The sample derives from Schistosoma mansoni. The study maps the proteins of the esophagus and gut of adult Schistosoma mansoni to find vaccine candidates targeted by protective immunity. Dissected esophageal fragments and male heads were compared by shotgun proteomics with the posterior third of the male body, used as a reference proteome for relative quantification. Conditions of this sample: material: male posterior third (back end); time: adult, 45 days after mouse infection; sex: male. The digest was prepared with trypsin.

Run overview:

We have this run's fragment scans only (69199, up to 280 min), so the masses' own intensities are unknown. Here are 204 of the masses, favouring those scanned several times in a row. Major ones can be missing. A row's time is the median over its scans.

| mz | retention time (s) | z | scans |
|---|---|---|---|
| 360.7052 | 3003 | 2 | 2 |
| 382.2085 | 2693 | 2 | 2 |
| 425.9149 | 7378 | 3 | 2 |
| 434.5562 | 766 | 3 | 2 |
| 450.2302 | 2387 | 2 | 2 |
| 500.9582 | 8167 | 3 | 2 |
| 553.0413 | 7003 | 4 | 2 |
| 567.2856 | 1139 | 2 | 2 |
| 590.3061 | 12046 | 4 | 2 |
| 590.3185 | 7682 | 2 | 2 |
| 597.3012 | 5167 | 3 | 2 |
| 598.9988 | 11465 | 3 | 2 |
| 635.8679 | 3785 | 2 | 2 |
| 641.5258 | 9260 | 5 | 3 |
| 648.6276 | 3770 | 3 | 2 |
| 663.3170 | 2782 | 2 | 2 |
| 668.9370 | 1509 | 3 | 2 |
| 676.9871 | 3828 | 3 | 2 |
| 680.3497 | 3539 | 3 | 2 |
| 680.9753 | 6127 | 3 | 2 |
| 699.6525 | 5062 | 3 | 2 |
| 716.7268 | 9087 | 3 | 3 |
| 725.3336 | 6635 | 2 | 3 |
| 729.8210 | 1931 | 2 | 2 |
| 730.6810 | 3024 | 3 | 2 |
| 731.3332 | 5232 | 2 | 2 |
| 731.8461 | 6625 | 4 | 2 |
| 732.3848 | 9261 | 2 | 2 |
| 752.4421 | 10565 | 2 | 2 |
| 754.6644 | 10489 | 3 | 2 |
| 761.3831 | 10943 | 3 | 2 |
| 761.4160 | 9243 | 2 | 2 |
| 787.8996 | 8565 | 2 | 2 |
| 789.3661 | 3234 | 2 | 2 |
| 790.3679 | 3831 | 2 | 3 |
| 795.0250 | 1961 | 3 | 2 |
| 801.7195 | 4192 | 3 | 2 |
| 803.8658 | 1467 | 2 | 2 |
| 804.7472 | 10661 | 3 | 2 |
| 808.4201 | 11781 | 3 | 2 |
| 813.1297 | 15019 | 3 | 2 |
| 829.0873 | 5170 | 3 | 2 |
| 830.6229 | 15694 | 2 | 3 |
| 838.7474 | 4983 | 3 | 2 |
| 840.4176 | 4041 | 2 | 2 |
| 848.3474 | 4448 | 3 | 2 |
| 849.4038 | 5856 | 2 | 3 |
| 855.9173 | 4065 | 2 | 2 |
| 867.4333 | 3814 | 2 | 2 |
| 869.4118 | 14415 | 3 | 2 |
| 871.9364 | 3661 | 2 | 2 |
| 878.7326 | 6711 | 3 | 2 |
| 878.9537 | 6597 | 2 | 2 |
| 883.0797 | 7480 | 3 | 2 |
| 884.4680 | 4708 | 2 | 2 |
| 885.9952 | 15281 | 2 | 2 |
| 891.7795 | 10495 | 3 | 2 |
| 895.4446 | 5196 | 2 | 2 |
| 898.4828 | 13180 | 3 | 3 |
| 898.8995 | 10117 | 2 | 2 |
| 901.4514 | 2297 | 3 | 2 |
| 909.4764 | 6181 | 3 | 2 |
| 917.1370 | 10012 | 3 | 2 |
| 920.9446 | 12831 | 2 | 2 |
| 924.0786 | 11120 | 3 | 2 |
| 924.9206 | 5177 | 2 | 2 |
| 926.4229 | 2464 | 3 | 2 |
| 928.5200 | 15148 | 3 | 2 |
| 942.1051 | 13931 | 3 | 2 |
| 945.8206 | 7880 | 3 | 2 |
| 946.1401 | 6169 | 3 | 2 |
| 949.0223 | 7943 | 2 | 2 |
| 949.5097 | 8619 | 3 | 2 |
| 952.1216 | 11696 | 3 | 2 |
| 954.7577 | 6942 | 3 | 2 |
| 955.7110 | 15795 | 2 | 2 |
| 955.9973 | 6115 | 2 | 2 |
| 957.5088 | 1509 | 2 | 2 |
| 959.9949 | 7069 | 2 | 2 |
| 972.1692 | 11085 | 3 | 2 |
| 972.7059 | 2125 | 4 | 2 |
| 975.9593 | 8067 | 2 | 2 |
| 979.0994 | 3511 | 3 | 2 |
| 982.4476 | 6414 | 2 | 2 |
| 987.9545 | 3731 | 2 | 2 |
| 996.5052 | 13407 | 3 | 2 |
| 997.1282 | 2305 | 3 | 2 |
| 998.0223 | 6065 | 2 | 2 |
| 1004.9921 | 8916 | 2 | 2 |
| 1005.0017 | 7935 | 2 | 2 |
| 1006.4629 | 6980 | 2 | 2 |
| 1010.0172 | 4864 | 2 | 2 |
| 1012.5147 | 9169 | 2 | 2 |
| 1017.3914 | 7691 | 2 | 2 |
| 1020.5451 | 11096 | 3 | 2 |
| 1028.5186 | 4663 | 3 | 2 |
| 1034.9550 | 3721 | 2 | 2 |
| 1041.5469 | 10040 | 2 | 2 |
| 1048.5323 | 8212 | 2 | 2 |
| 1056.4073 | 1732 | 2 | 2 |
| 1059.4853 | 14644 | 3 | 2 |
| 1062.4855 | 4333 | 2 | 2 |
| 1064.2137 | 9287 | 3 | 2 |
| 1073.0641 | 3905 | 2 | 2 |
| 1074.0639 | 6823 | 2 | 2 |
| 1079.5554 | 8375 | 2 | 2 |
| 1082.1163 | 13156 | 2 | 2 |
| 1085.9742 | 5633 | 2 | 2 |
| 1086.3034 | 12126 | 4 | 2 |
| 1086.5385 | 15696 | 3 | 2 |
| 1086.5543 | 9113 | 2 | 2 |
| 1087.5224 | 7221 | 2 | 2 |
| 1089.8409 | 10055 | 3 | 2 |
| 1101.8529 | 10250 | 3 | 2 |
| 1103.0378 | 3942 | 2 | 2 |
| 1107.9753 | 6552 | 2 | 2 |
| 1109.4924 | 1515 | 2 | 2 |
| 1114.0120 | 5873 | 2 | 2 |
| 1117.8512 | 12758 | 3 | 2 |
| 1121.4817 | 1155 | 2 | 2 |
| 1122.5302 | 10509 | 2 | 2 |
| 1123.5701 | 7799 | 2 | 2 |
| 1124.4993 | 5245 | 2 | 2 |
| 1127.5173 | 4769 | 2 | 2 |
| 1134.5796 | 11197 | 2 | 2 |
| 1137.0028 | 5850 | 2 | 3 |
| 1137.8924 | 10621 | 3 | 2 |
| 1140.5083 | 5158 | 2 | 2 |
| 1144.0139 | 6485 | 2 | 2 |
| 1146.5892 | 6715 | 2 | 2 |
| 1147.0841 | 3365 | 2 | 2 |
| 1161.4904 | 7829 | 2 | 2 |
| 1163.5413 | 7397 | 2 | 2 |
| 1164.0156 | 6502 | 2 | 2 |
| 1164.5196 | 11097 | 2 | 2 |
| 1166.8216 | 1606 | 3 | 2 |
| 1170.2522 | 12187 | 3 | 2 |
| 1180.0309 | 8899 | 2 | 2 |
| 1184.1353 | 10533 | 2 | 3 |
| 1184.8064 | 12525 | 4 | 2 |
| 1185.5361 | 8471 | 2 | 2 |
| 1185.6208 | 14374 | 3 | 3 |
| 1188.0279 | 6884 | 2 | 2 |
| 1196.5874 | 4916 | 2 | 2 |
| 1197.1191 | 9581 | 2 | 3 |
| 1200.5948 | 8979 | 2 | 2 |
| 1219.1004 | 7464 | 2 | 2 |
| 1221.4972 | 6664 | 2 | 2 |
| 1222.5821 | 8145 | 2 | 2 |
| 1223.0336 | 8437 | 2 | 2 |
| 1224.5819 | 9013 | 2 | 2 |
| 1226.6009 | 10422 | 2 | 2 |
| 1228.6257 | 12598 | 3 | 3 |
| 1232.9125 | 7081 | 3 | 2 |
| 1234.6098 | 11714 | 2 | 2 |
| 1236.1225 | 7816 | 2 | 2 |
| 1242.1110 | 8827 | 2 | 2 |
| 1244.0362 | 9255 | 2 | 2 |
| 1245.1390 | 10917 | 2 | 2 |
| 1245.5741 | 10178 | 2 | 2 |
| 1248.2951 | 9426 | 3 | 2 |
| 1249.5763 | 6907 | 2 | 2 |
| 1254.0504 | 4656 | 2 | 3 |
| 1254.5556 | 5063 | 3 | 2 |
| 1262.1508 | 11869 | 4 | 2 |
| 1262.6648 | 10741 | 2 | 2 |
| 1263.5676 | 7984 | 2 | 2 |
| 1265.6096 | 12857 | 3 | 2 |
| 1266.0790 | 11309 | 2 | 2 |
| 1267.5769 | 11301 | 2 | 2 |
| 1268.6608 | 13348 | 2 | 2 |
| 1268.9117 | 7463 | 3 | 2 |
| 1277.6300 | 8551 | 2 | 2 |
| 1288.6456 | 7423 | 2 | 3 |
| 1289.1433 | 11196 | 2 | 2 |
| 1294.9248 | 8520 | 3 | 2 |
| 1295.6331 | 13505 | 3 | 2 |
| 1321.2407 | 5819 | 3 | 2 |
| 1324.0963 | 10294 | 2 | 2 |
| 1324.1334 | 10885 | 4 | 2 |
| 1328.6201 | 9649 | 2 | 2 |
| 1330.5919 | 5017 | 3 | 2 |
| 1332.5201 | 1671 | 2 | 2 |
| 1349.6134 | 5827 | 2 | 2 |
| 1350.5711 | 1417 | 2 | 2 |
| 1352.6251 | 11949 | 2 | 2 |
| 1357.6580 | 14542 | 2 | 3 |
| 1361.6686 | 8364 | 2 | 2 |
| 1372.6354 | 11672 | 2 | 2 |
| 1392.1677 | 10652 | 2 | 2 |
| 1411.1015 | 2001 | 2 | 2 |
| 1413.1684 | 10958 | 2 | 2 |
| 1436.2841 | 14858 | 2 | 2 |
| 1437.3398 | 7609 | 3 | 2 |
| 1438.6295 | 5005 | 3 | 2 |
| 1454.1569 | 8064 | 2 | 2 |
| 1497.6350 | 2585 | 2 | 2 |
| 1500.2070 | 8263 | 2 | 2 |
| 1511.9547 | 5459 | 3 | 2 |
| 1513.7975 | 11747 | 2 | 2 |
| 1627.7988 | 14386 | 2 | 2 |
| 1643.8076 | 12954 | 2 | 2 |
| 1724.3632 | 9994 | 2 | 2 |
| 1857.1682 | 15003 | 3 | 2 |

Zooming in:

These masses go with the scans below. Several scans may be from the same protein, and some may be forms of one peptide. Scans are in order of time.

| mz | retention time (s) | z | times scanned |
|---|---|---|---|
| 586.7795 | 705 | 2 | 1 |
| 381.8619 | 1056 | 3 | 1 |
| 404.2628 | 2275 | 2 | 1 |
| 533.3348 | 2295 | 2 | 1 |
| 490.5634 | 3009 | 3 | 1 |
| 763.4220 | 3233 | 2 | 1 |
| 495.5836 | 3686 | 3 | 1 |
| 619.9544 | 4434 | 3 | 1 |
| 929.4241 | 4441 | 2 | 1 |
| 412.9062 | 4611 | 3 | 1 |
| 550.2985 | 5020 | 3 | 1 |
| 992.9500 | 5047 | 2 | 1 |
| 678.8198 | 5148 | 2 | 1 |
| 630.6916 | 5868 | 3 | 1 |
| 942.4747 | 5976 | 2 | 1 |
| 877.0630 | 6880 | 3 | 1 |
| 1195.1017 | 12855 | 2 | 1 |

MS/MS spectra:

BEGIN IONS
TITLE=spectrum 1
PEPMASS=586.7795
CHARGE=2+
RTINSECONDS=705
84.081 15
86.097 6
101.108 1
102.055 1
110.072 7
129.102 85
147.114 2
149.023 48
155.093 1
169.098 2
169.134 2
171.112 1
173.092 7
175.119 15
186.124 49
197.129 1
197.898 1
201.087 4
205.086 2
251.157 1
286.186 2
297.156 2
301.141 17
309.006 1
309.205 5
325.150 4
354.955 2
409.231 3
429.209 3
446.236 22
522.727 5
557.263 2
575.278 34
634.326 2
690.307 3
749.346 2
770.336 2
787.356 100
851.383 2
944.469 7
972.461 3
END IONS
Peak assignments: 175.119 y1, 446.236 y4, 575.278 y5, 690.307 y6, 787.356 y7, 201.087 b2, 429.209 y4-NH3, 557.263 y5-H2O, 770.336 y7-NH3, 173.092 a2, 186.124 internal GK, 84.081 imm(K-NH3), 101.108 imm(K), 102.055 imm(E)
Call: AEGKPDEPSSR [very strong, 99%]
From: 60S ribosomal protein L7a (A0A3Q0KV34)

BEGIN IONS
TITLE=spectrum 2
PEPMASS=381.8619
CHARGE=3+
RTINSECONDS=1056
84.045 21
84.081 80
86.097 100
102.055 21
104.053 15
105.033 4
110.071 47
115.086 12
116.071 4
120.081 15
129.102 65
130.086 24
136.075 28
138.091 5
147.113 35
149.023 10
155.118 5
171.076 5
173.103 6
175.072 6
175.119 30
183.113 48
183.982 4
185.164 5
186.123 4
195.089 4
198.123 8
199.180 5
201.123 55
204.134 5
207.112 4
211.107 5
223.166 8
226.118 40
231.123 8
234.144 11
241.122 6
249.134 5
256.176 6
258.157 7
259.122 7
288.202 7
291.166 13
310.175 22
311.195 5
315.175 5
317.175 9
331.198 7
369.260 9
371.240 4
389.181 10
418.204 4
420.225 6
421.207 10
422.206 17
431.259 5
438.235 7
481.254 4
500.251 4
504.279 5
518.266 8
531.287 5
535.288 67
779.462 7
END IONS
Peak assignments: 147.113 y1, 234.144 y2, 291.166 y3, 422.206 y4, 129.102 y1-H2O, 130.086 y1-NH3, 249.134 b2-NH3, 418.204 b8-H2O++, 84.081 imm(K-NH3), 104.053 imm(M), 110.071 imm(H)
Call: KHWGGGVMGSK [strong, 90%]
From: 60S ribosomal protein L7a (A0A3Q0KV34)

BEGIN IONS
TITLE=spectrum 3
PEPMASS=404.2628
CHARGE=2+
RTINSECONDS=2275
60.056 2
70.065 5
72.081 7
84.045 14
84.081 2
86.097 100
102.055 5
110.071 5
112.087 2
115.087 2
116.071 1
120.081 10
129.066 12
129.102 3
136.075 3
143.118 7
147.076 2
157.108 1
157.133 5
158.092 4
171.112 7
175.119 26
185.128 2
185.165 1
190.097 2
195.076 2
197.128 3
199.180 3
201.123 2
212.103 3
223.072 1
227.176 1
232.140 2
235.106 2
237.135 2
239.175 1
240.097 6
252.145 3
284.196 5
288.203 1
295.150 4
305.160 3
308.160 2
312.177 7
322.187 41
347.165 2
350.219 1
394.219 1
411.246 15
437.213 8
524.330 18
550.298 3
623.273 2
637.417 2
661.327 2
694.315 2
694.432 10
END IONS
Peak assignments: 175.119 y1, 312.177 y2, 411.246 y3, 524.330 y4, 637.417 y5, 694.432 y6, 171.112 b2, 284.196 b3, 157.108 y1-H2O, 158.092 y1-NH3, 295.150 y2-NH3, 394.219 y3-NH3, 143.118 a2, 199.180 internal LL-CO, 227.176 internal LL, 237.135 internal VH, 350.219 internal LVH, 72.081 imm(V), 86.097 imm(L/I), 110.071 imm(H), 112.087 imm(R-NH3)
Call: LGLLVHR [very strong, 99%]
From: 60S ribosomal protein L7a (A0A3Q0KV34)

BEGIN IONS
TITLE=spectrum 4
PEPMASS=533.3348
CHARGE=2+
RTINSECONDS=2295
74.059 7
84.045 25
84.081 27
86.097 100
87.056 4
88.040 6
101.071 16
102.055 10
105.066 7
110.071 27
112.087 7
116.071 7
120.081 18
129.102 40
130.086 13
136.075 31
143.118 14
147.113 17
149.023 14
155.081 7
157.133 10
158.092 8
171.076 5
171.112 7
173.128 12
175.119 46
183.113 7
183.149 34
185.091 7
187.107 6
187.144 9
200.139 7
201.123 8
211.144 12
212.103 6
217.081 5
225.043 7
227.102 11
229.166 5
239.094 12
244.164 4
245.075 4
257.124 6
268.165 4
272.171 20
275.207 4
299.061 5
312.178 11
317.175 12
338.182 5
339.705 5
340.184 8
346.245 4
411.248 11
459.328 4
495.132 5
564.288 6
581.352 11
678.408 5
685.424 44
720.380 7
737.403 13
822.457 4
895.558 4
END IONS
Peak assignments: 147.113 y1, 275.207 y2, 346.245 y3, 459.328 y4, 685.424 y6, 895.558 y8, 171.112 b2, 268.165 b3, 129.102 y1-H2O, 130.086 y1-NH3, 143.118 a2, 340.184 internal LPE, 84.045 imm(E-H2O), 84.081 imm(K-NH3), 86.097 imm(L/I), 102.055 imm(E)
Call: VAPLPEIAKK [very strong, 99%]
From: 60S ribosomal protein L7a (A0A3Q0KV34)

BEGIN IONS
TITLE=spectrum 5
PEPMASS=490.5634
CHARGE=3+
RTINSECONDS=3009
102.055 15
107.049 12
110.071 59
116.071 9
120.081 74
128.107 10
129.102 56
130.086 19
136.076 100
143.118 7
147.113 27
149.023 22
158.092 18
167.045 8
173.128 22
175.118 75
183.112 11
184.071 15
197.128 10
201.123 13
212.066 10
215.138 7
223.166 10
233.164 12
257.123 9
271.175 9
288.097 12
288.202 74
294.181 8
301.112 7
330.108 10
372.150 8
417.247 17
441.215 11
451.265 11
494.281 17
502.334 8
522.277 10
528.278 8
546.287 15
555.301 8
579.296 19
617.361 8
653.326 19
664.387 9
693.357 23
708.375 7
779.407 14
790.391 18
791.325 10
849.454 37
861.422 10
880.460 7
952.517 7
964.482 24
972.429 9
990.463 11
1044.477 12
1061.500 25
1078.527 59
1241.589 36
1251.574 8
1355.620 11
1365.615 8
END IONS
Peak assignments: 175.118 y1, 288.202 y2, 417.247 y3, 546.287 y4, 693.357 y5, 849.454 y6, 964.482 y7, 1078.527 y8, 1241.589 y9, 1355.620 y10, 158.092 y1-NH3, 271.175 y2-NH3, 528.278 y4-H2O, 1061.500 y8-NH3, 212.066 b2-NH3, 102.055 imm(E), 120.081 imm(F), 136.076 imm(Y)
Call: NNYNDRFEEIR [very strong, 99%]
From: 60S ribosomal protein L7a (A0A3Q0KV34)

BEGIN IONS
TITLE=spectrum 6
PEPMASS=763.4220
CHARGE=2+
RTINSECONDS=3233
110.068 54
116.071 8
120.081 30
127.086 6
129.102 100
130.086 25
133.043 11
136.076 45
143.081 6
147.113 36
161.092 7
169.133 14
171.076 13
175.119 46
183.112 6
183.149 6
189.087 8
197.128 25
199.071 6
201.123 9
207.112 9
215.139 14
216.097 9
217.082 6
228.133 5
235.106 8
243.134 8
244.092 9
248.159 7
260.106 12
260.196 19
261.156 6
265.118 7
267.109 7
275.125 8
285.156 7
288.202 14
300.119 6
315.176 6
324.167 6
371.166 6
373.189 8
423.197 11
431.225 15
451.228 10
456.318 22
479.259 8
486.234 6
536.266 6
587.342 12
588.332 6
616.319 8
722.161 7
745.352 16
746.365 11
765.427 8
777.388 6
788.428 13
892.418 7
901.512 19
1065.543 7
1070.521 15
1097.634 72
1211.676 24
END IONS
Peak assignments: 147.113 y1, 260.196 y2, 456.318 y4, 243.134 b2, 479.259 b4, 616.319 b5, 745.352 b6, 373.189 b6++, 486.234 b8++, 1070.521 b9, 129.102 y1-H2O, 130.086 y1-NH3, 215.139 a2
Call: EIVHHEPEVPVIK [very strong, 99%]
From: 60S ribosomal protein L7a (A0A3Q0KV34)

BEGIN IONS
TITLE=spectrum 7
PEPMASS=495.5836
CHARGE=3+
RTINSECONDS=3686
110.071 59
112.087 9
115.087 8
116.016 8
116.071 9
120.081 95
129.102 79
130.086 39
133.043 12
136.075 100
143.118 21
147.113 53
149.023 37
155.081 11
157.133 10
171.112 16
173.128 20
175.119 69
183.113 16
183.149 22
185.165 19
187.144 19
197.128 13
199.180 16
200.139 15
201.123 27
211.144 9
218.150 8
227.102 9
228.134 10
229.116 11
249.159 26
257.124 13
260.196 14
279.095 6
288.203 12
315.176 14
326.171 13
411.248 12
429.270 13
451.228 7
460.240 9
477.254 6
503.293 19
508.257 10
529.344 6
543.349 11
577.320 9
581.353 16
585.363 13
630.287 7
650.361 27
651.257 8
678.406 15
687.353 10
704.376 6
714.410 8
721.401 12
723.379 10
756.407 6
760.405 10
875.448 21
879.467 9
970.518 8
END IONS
Peak assignments: 175.119 y1, 288.203 y2, 503.293 y4, 650.361 y5, 721.401 y6, 651.257 b5, 704.376 y6-NH3, 112.087 imm(R-NH3), 120.081 imm(F), 133.043 imm(C(cam))
Call: KTC(cam)TC(cam)LAFTNIR [very strong, 99%]
From: 60S ribosomal protein L7a (A0A3Q0KV34)

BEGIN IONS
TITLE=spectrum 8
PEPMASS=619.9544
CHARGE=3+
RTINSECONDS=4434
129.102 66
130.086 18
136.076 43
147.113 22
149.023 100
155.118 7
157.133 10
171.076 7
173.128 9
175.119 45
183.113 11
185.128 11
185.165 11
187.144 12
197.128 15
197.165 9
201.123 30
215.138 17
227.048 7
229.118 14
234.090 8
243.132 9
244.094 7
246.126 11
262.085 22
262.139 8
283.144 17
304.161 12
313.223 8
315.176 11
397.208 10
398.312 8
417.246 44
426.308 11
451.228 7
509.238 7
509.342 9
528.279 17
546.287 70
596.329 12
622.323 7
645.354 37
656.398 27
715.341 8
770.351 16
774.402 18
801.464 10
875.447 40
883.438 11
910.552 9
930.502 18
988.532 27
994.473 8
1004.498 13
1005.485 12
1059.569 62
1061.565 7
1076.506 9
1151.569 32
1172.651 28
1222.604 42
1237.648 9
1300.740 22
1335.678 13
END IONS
Peak assignments: 147.113 y1, 262.139 y2, 1004.498 y8, 1151.569 y9, 1222.604 y10, 1335.678 y11, 262.085 b2, 129.102 y1-H2O, 130.086 y1-NH3, 234.090 a2
Call: TC(cam)TC(cam)LAFTNIREEDK [strong, 90%]
From: 60S ribosomal protein L7a (A0A3Q0KV34)

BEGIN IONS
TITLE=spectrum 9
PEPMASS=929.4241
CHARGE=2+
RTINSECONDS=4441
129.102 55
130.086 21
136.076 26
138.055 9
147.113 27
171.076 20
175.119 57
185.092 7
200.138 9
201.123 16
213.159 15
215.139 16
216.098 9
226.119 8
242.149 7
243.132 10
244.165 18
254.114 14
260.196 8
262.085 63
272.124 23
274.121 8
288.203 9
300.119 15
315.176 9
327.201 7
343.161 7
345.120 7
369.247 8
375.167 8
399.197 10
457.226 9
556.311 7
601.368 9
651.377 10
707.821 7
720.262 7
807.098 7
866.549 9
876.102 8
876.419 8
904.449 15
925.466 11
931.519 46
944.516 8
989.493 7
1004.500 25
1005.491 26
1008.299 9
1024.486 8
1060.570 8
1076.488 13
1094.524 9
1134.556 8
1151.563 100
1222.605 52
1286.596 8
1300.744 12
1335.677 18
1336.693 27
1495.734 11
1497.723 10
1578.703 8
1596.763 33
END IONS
Same neutral mass as scan 8, at another charge and at about the same time. The peaks in common include scan 8's b2, y1, y8, y9, y10 and y11.
Peak assignments: 147.113 y1, 1004.500 y8, 1151.563 y9, 1222.605 y10, 1335.677 y11, 1495.734 y12, 1596.763 y13, 262.085 b2, 129.102 y1-H2O, 130.086 y1-NH3, 345.120 b3-H2O, 1578.703 b13-H2O, 375.167 internal TC(cam)L
Call: TC(cam)TC(cam)LAFTNIREEDK [very strong, 99%]
From: 60S ribosomal protein L7a (A0A3Q0KV34)

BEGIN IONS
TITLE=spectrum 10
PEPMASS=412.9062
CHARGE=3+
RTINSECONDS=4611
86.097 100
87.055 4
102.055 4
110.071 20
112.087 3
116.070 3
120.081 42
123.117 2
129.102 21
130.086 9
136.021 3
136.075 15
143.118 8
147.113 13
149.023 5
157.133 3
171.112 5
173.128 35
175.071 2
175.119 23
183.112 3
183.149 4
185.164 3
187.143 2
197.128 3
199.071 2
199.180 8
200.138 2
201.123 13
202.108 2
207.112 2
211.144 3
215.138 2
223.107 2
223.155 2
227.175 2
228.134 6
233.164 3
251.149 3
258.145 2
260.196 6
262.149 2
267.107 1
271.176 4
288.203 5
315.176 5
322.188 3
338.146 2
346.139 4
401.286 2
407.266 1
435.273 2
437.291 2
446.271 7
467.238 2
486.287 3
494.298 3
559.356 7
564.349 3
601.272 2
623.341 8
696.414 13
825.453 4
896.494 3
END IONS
Peak assignments: 175.119 y1, 288.203 y2, 446.271 y4, 559.356 y5, 696.414 y6, 825.453 y7, 896.494 y8, 171.112 b2, 228.134 b3, 271.176 y2-NH3, 143.118 a2, 200.138 a3, 173.128 internal LS-CO, 183.112 internal LS-H2O, 201.123 internal LS, 223.155 internal HL-CO, 251.149 internal HL, 267.107 internal EH, 338.146 internal AEH, 86.097 imm(L/I), 102.055 imm(E), 110.071 imm(H), 112.087 imm(R-NH3)
Call: LGGLAEHLSAIR [very strong, 99%]
From: glutamine--fructose-6-phosphate transaminase (isomerizing) (A0A3Q0KML9)

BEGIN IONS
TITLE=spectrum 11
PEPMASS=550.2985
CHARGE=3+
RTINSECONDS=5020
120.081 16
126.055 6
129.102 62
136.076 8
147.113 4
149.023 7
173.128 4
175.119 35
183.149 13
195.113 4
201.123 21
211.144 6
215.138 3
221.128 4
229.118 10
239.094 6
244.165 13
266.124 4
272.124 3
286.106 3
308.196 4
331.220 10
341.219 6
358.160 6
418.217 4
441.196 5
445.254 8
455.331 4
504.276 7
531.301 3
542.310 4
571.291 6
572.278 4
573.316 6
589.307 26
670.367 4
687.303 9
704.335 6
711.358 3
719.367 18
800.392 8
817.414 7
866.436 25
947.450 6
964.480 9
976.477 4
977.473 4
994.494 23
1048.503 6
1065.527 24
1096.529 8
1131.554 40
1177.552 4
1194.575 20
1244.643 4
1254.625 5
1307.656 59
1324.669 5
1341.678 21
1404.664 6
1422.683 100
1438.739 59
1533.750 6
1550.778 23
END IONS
Peak assignments: 175.119 y1, 504.276 y4, 719.367 y6, 866.436 y7, 994.494 y8, 1131.554 y9, 1244.643 y10, 1341.678 y11, 1438.739 y12, 211.144 b2, 308.196 b3, 976.477 y8-H2O, 977.473 y8-NH3, 1324.669 y11-NH3, 711.358 y12-NH3++, 183.149 a2, 445.254 internal PPIH, 542.310 internal PPPIH, 573.316 internal PPIHQ, 670.367 internal PPPIHQ, 120.081 imm(F)
Call: IPPPIHQFSQTLDR [very strong, 99%]
From: 60S ribosomal protein L7a (A0A3Q0KV34)
Another precursor seems to contribute: VKDLETFLDEERR, charge 3, m/z 550.62; its peaks: 331.220 y2, 589.307 y4, 704.335 y5, 817.414 y6, 964.480 y7, 1065.527 y8, 1194.575 y9, 1307.656 y10, 1422.683 y11, 1550.778 y12

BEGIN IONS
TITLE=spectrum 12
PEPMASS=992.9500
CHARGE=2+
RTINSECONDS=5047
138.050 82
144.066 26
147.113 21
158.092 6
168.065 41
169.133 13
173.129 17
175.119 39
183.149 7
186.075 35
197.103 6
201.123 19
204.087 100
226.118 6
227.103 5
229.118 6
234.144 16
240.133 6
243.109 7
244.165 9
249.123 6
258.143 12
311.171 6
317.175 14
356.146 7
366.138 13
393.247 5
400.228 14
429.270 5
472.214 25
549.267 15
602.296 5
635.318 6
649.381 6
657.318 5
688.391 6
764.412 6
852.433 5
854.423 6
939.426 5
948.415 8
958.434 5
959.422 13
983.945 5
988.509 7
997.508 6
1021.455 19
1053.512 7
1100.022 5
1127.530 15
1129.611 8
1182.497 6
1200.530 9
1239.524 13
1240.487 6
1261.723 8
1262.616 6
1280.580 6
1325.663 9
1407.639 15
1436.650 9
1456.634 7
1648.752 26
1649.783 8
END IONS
Peak assignments: 147.113 y1, 1436.650 y12, 549.267 b5, 400.228 y3-NH3, 958.434 y8-NH3, 983.945 prec-H2O++
Call: LNSFSSINM(ox)HSSSC(cam)RNK [very weak, 30%]; or M(ox)NENNDSSNNSLKSMKR [very weak, 5%]
More than one sequence is compatible with the scan.
From: AXH domain-containing protein (A0A3Q0KSD0), if the peptide is right

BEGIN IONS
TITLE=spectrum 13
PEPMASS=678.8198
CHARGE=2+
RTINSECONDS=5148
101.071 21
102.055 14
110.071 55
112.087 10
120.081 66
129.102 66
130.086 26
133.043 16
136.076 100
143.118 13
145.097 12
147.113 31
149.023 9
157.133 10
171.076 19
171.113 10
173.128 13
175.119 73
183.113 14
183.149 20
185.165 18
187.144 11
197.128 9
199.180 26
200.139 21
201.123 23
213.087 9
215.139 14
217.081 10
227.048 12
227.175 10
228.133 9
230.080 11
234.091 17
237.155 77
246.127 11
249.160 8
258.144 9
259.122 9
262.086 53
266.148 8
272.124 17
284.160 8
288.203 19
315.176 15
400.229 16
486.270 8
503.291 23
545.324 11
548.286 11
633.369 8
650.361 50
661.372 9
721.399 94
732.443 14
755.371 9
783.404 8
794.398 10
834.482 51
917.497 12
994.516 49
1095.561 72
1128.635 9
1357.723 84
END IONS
Against scan 7, this peptide measures about 128.10 Da lighter. Recurring here: that scan's y1, y2, y4, y5 and y6.
Peak assignments: 175.119 y1, 288.203 y2, 503.291 y4, 650.361 y5, 721.399 y6, 834.482 y7, 994.516 y8, 1095.561 y9, 548.286 y9++, 262.086 b2, 486.270 y4-NH3, 234.091 a2, 112.087 imm(R-NH3), 120.081 imm(F), 133.043 imm(C(cam))
Call: TC(cam)TC(cam)LAFTNIR [very strong, 99%]
From: 60S ribosomal protein L7a (A0A3Q0KV34)

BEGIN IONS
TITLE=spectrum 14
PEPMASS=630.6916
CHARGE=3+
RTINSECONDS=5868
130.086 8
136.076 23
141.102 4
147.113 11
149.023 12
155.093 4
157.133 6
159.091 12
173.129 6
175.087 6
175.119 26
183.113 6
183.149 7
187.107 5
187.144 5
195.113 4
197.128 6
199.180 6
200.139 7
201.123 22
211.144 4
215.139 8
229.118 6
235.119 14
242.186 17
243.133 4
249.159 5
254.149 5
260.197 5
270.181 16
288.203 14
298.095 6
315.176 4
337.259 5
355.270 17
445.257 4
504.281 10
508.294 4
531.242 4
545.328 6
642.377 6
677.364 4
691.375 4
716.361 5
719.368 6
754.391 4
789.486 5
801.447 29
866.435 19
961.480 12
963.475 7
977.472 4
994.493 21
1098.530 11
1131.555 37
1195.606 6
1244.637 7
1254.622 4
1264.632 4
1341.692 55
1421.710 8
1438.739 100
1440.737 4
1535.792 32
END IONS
Against scan 11, this peptide measures about 241.18 Da heavier. Recurring here: that scan's y4, y6, y7, y8, y9, y10, y11 and y12.
Peak assignments: 175.119 y1, 504.281 y4, 719.368 y6, 866.435 y7, 994.493 y8, 1131.555 y9, 1244.637 y10, 1341.692 y11, 1438.739 y12, 1535.792 y13, 242.186 b2, 355.270 b3, 977.472 y8-NH3, 1421.710 y12-NH3, 337.259 b3-H2O, 183.149 internal IP-CO, 187.144 internal TL-CO, 195.113 internal PP, 197.128 internal TL-H2O, 201.123 internal LD-CO, 211.144 internal IP, 215.139 internal TL, 229.118 internal LD, 445.257 internal PPIH
Call: LKIPPPIHQFSQTLDR [very strong, 99%]
From: 60S ribosomal protein L7a (A0A3Q0KV34)

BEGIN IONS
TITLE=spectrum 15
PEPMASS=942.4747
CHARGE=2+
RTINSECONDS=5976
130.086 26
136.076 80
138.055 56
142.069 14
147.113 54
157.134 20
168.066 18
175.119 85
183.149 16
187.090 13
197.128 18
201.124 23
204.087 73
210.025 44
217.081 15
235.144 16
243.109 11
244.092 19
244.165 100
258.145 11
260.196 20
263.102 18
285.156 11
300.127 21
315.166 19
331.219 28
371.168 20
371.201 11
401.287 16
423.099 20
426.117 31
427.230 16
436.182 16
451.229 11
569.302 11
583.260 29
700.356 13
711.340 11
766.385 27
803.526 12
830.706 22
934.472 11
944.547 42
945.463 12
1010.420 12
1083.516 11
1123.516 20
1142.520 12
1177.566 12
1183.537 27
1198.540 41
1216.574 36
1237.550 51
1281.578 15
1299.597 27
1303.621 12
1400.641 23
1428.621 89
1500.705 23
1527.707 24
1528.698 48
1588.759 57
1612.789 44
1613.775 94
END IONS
Peak assignments: 147.113 y1, 244.165 y2, 766.385 b6, 1083.516 b9, 1198.540 b10, 1299.597 b11, 1428.621 b12, 1527.707 b13, 130.086 y1-NH3, 1281.578 b11-H2O, 1400.641 a12, 136.076 imm(Y)
Call: RGYIFESETDTEVIPK [very strong, 99%]
From: glutamine--fructose-6-phosphate transaminase (isomerizing) (A0A3Q0KML9)

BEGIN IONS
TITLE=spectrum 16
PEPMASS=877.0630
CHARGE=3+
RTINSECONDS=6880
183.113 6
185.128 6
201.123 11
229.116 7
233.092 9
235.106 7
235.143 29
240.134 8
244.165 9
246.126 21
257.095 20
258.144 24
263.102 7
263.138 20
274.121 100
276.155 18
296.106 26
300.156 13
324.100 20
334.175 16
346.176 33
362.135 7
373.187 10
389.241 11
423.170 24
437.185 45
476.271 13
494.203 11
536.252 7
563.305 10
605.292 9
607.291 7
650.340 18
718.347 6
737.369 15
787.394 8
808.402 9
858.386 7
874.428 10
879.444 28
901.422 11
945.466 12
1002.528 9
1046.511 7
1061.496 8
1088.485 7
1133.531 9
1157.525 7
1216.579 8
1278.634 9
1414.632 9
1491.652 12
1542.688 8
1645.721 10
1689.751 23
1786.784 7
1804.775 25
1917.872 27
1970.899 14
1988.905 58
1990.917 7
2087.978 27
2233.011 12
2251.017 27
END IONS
Peak assignments: none
Call: unknown

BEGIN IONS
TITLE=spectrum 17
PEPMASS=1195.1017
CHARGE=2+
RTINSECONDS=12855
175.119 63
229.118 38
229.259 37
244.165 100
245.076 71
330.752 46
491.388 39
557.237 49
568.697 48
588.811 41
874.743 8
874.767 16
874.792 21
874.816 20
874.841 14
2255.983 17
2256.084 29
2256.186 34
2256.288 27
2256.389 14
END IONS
Peak assignments: none
Call: unassigned

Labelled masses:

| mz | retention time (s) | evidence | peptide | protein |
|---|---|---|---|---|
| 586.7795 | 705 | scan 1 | AEGKPDEPSSR | 60S ribosomal protein L7a (A0A3Q0KV34) |
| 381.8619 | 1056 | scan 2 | KHWGGGVMGSK | 60S ribosomal protein L7a (A0A3Q0KV34) |
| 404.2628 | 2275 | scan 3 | LGLLVHR | 60S ribosomal protein L7a (A0A3Q0KV34) |
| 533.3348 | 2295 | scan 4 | VAPLPEIAKK | 60S ribosomal protein L7a (A0A3Q0KV34) |
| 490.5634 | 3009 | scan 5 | NNYNDRFEEIR | 60S ribosomal protein L7a (A0A3Q0KV34) |
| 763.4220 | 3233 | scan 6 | EIVHHEPEVPVIK | 60S ribosomal protein L7a (A0A3Q0KV34) |
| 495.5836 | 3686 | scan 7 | KTC(cam)TC(cam)LAFTNIR | 60S ribosomal protein L7a (A0A3Q0KV34) |
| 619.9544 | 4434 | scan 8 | TC(cam)TC(cam)LAFTNIREEDK | 60S ribosomal protein L7a (A0A3Q0KV34) |
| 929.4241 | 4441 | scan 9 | TC(cam)TC(cam)LAFTNIREEDK | 60S ribosomal protein L7a (A0A3Q0KV34) |
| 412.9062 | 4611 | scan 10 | LGGLAEHLSAIR | glutamine--fructose-6-phosphate transaminase (isomerizing) (A0A3Q0KML9) |
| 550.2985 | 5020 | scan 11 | IPPPIHQFSQTLDR | 60S ribosomal protein L7a (A0A3Q0KV34) |
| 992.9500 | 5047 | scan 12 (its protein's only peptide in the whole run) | LNSFSSINM(ox)HSSSC(cam)RNK (only a guess) | AXH domain-containing protein (A0A3Q0KSD0), if the peptide is right (rests on one peptide) |
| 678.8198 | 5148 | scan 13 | TC(cam)TC(cam)LAFTNIR | 60S ribosomal protein L7a (A0A3Q0KV34) |
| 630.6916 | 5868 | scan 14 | LKIPPPIHQFSQTLDR | 60S ribosomal protein L7a (A0A3Q0KV34) |
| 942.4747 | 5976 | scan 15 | RGYIFESETDTEVIPK | glutamine--fructose-6-phosphate transaminase (isomerizing) (A0A3Q0KML9) |
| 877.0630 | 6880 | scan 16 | unlabelled | - |
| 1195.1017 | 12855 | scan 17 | unlabelled | - |

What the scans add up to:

- Scans 1, 2, 3, 4, 5, 6, 7, 8, 9, 11, 13 and 14: 11 peptides of 60S ribosomal protein L7a (A0A3Q0KV34). These scans cover residues 16-28, 35-44, 99-114, 147-157, 215-237 and 249-270 of its 291 residues.
- Scans 10 and 15: 2 peptides of glutamine--fructose-6-phosphate transaminase (isomerizing) (A0A3Q0KML9). These scans cover residues 147-162 and 373-384 of its 701 residues.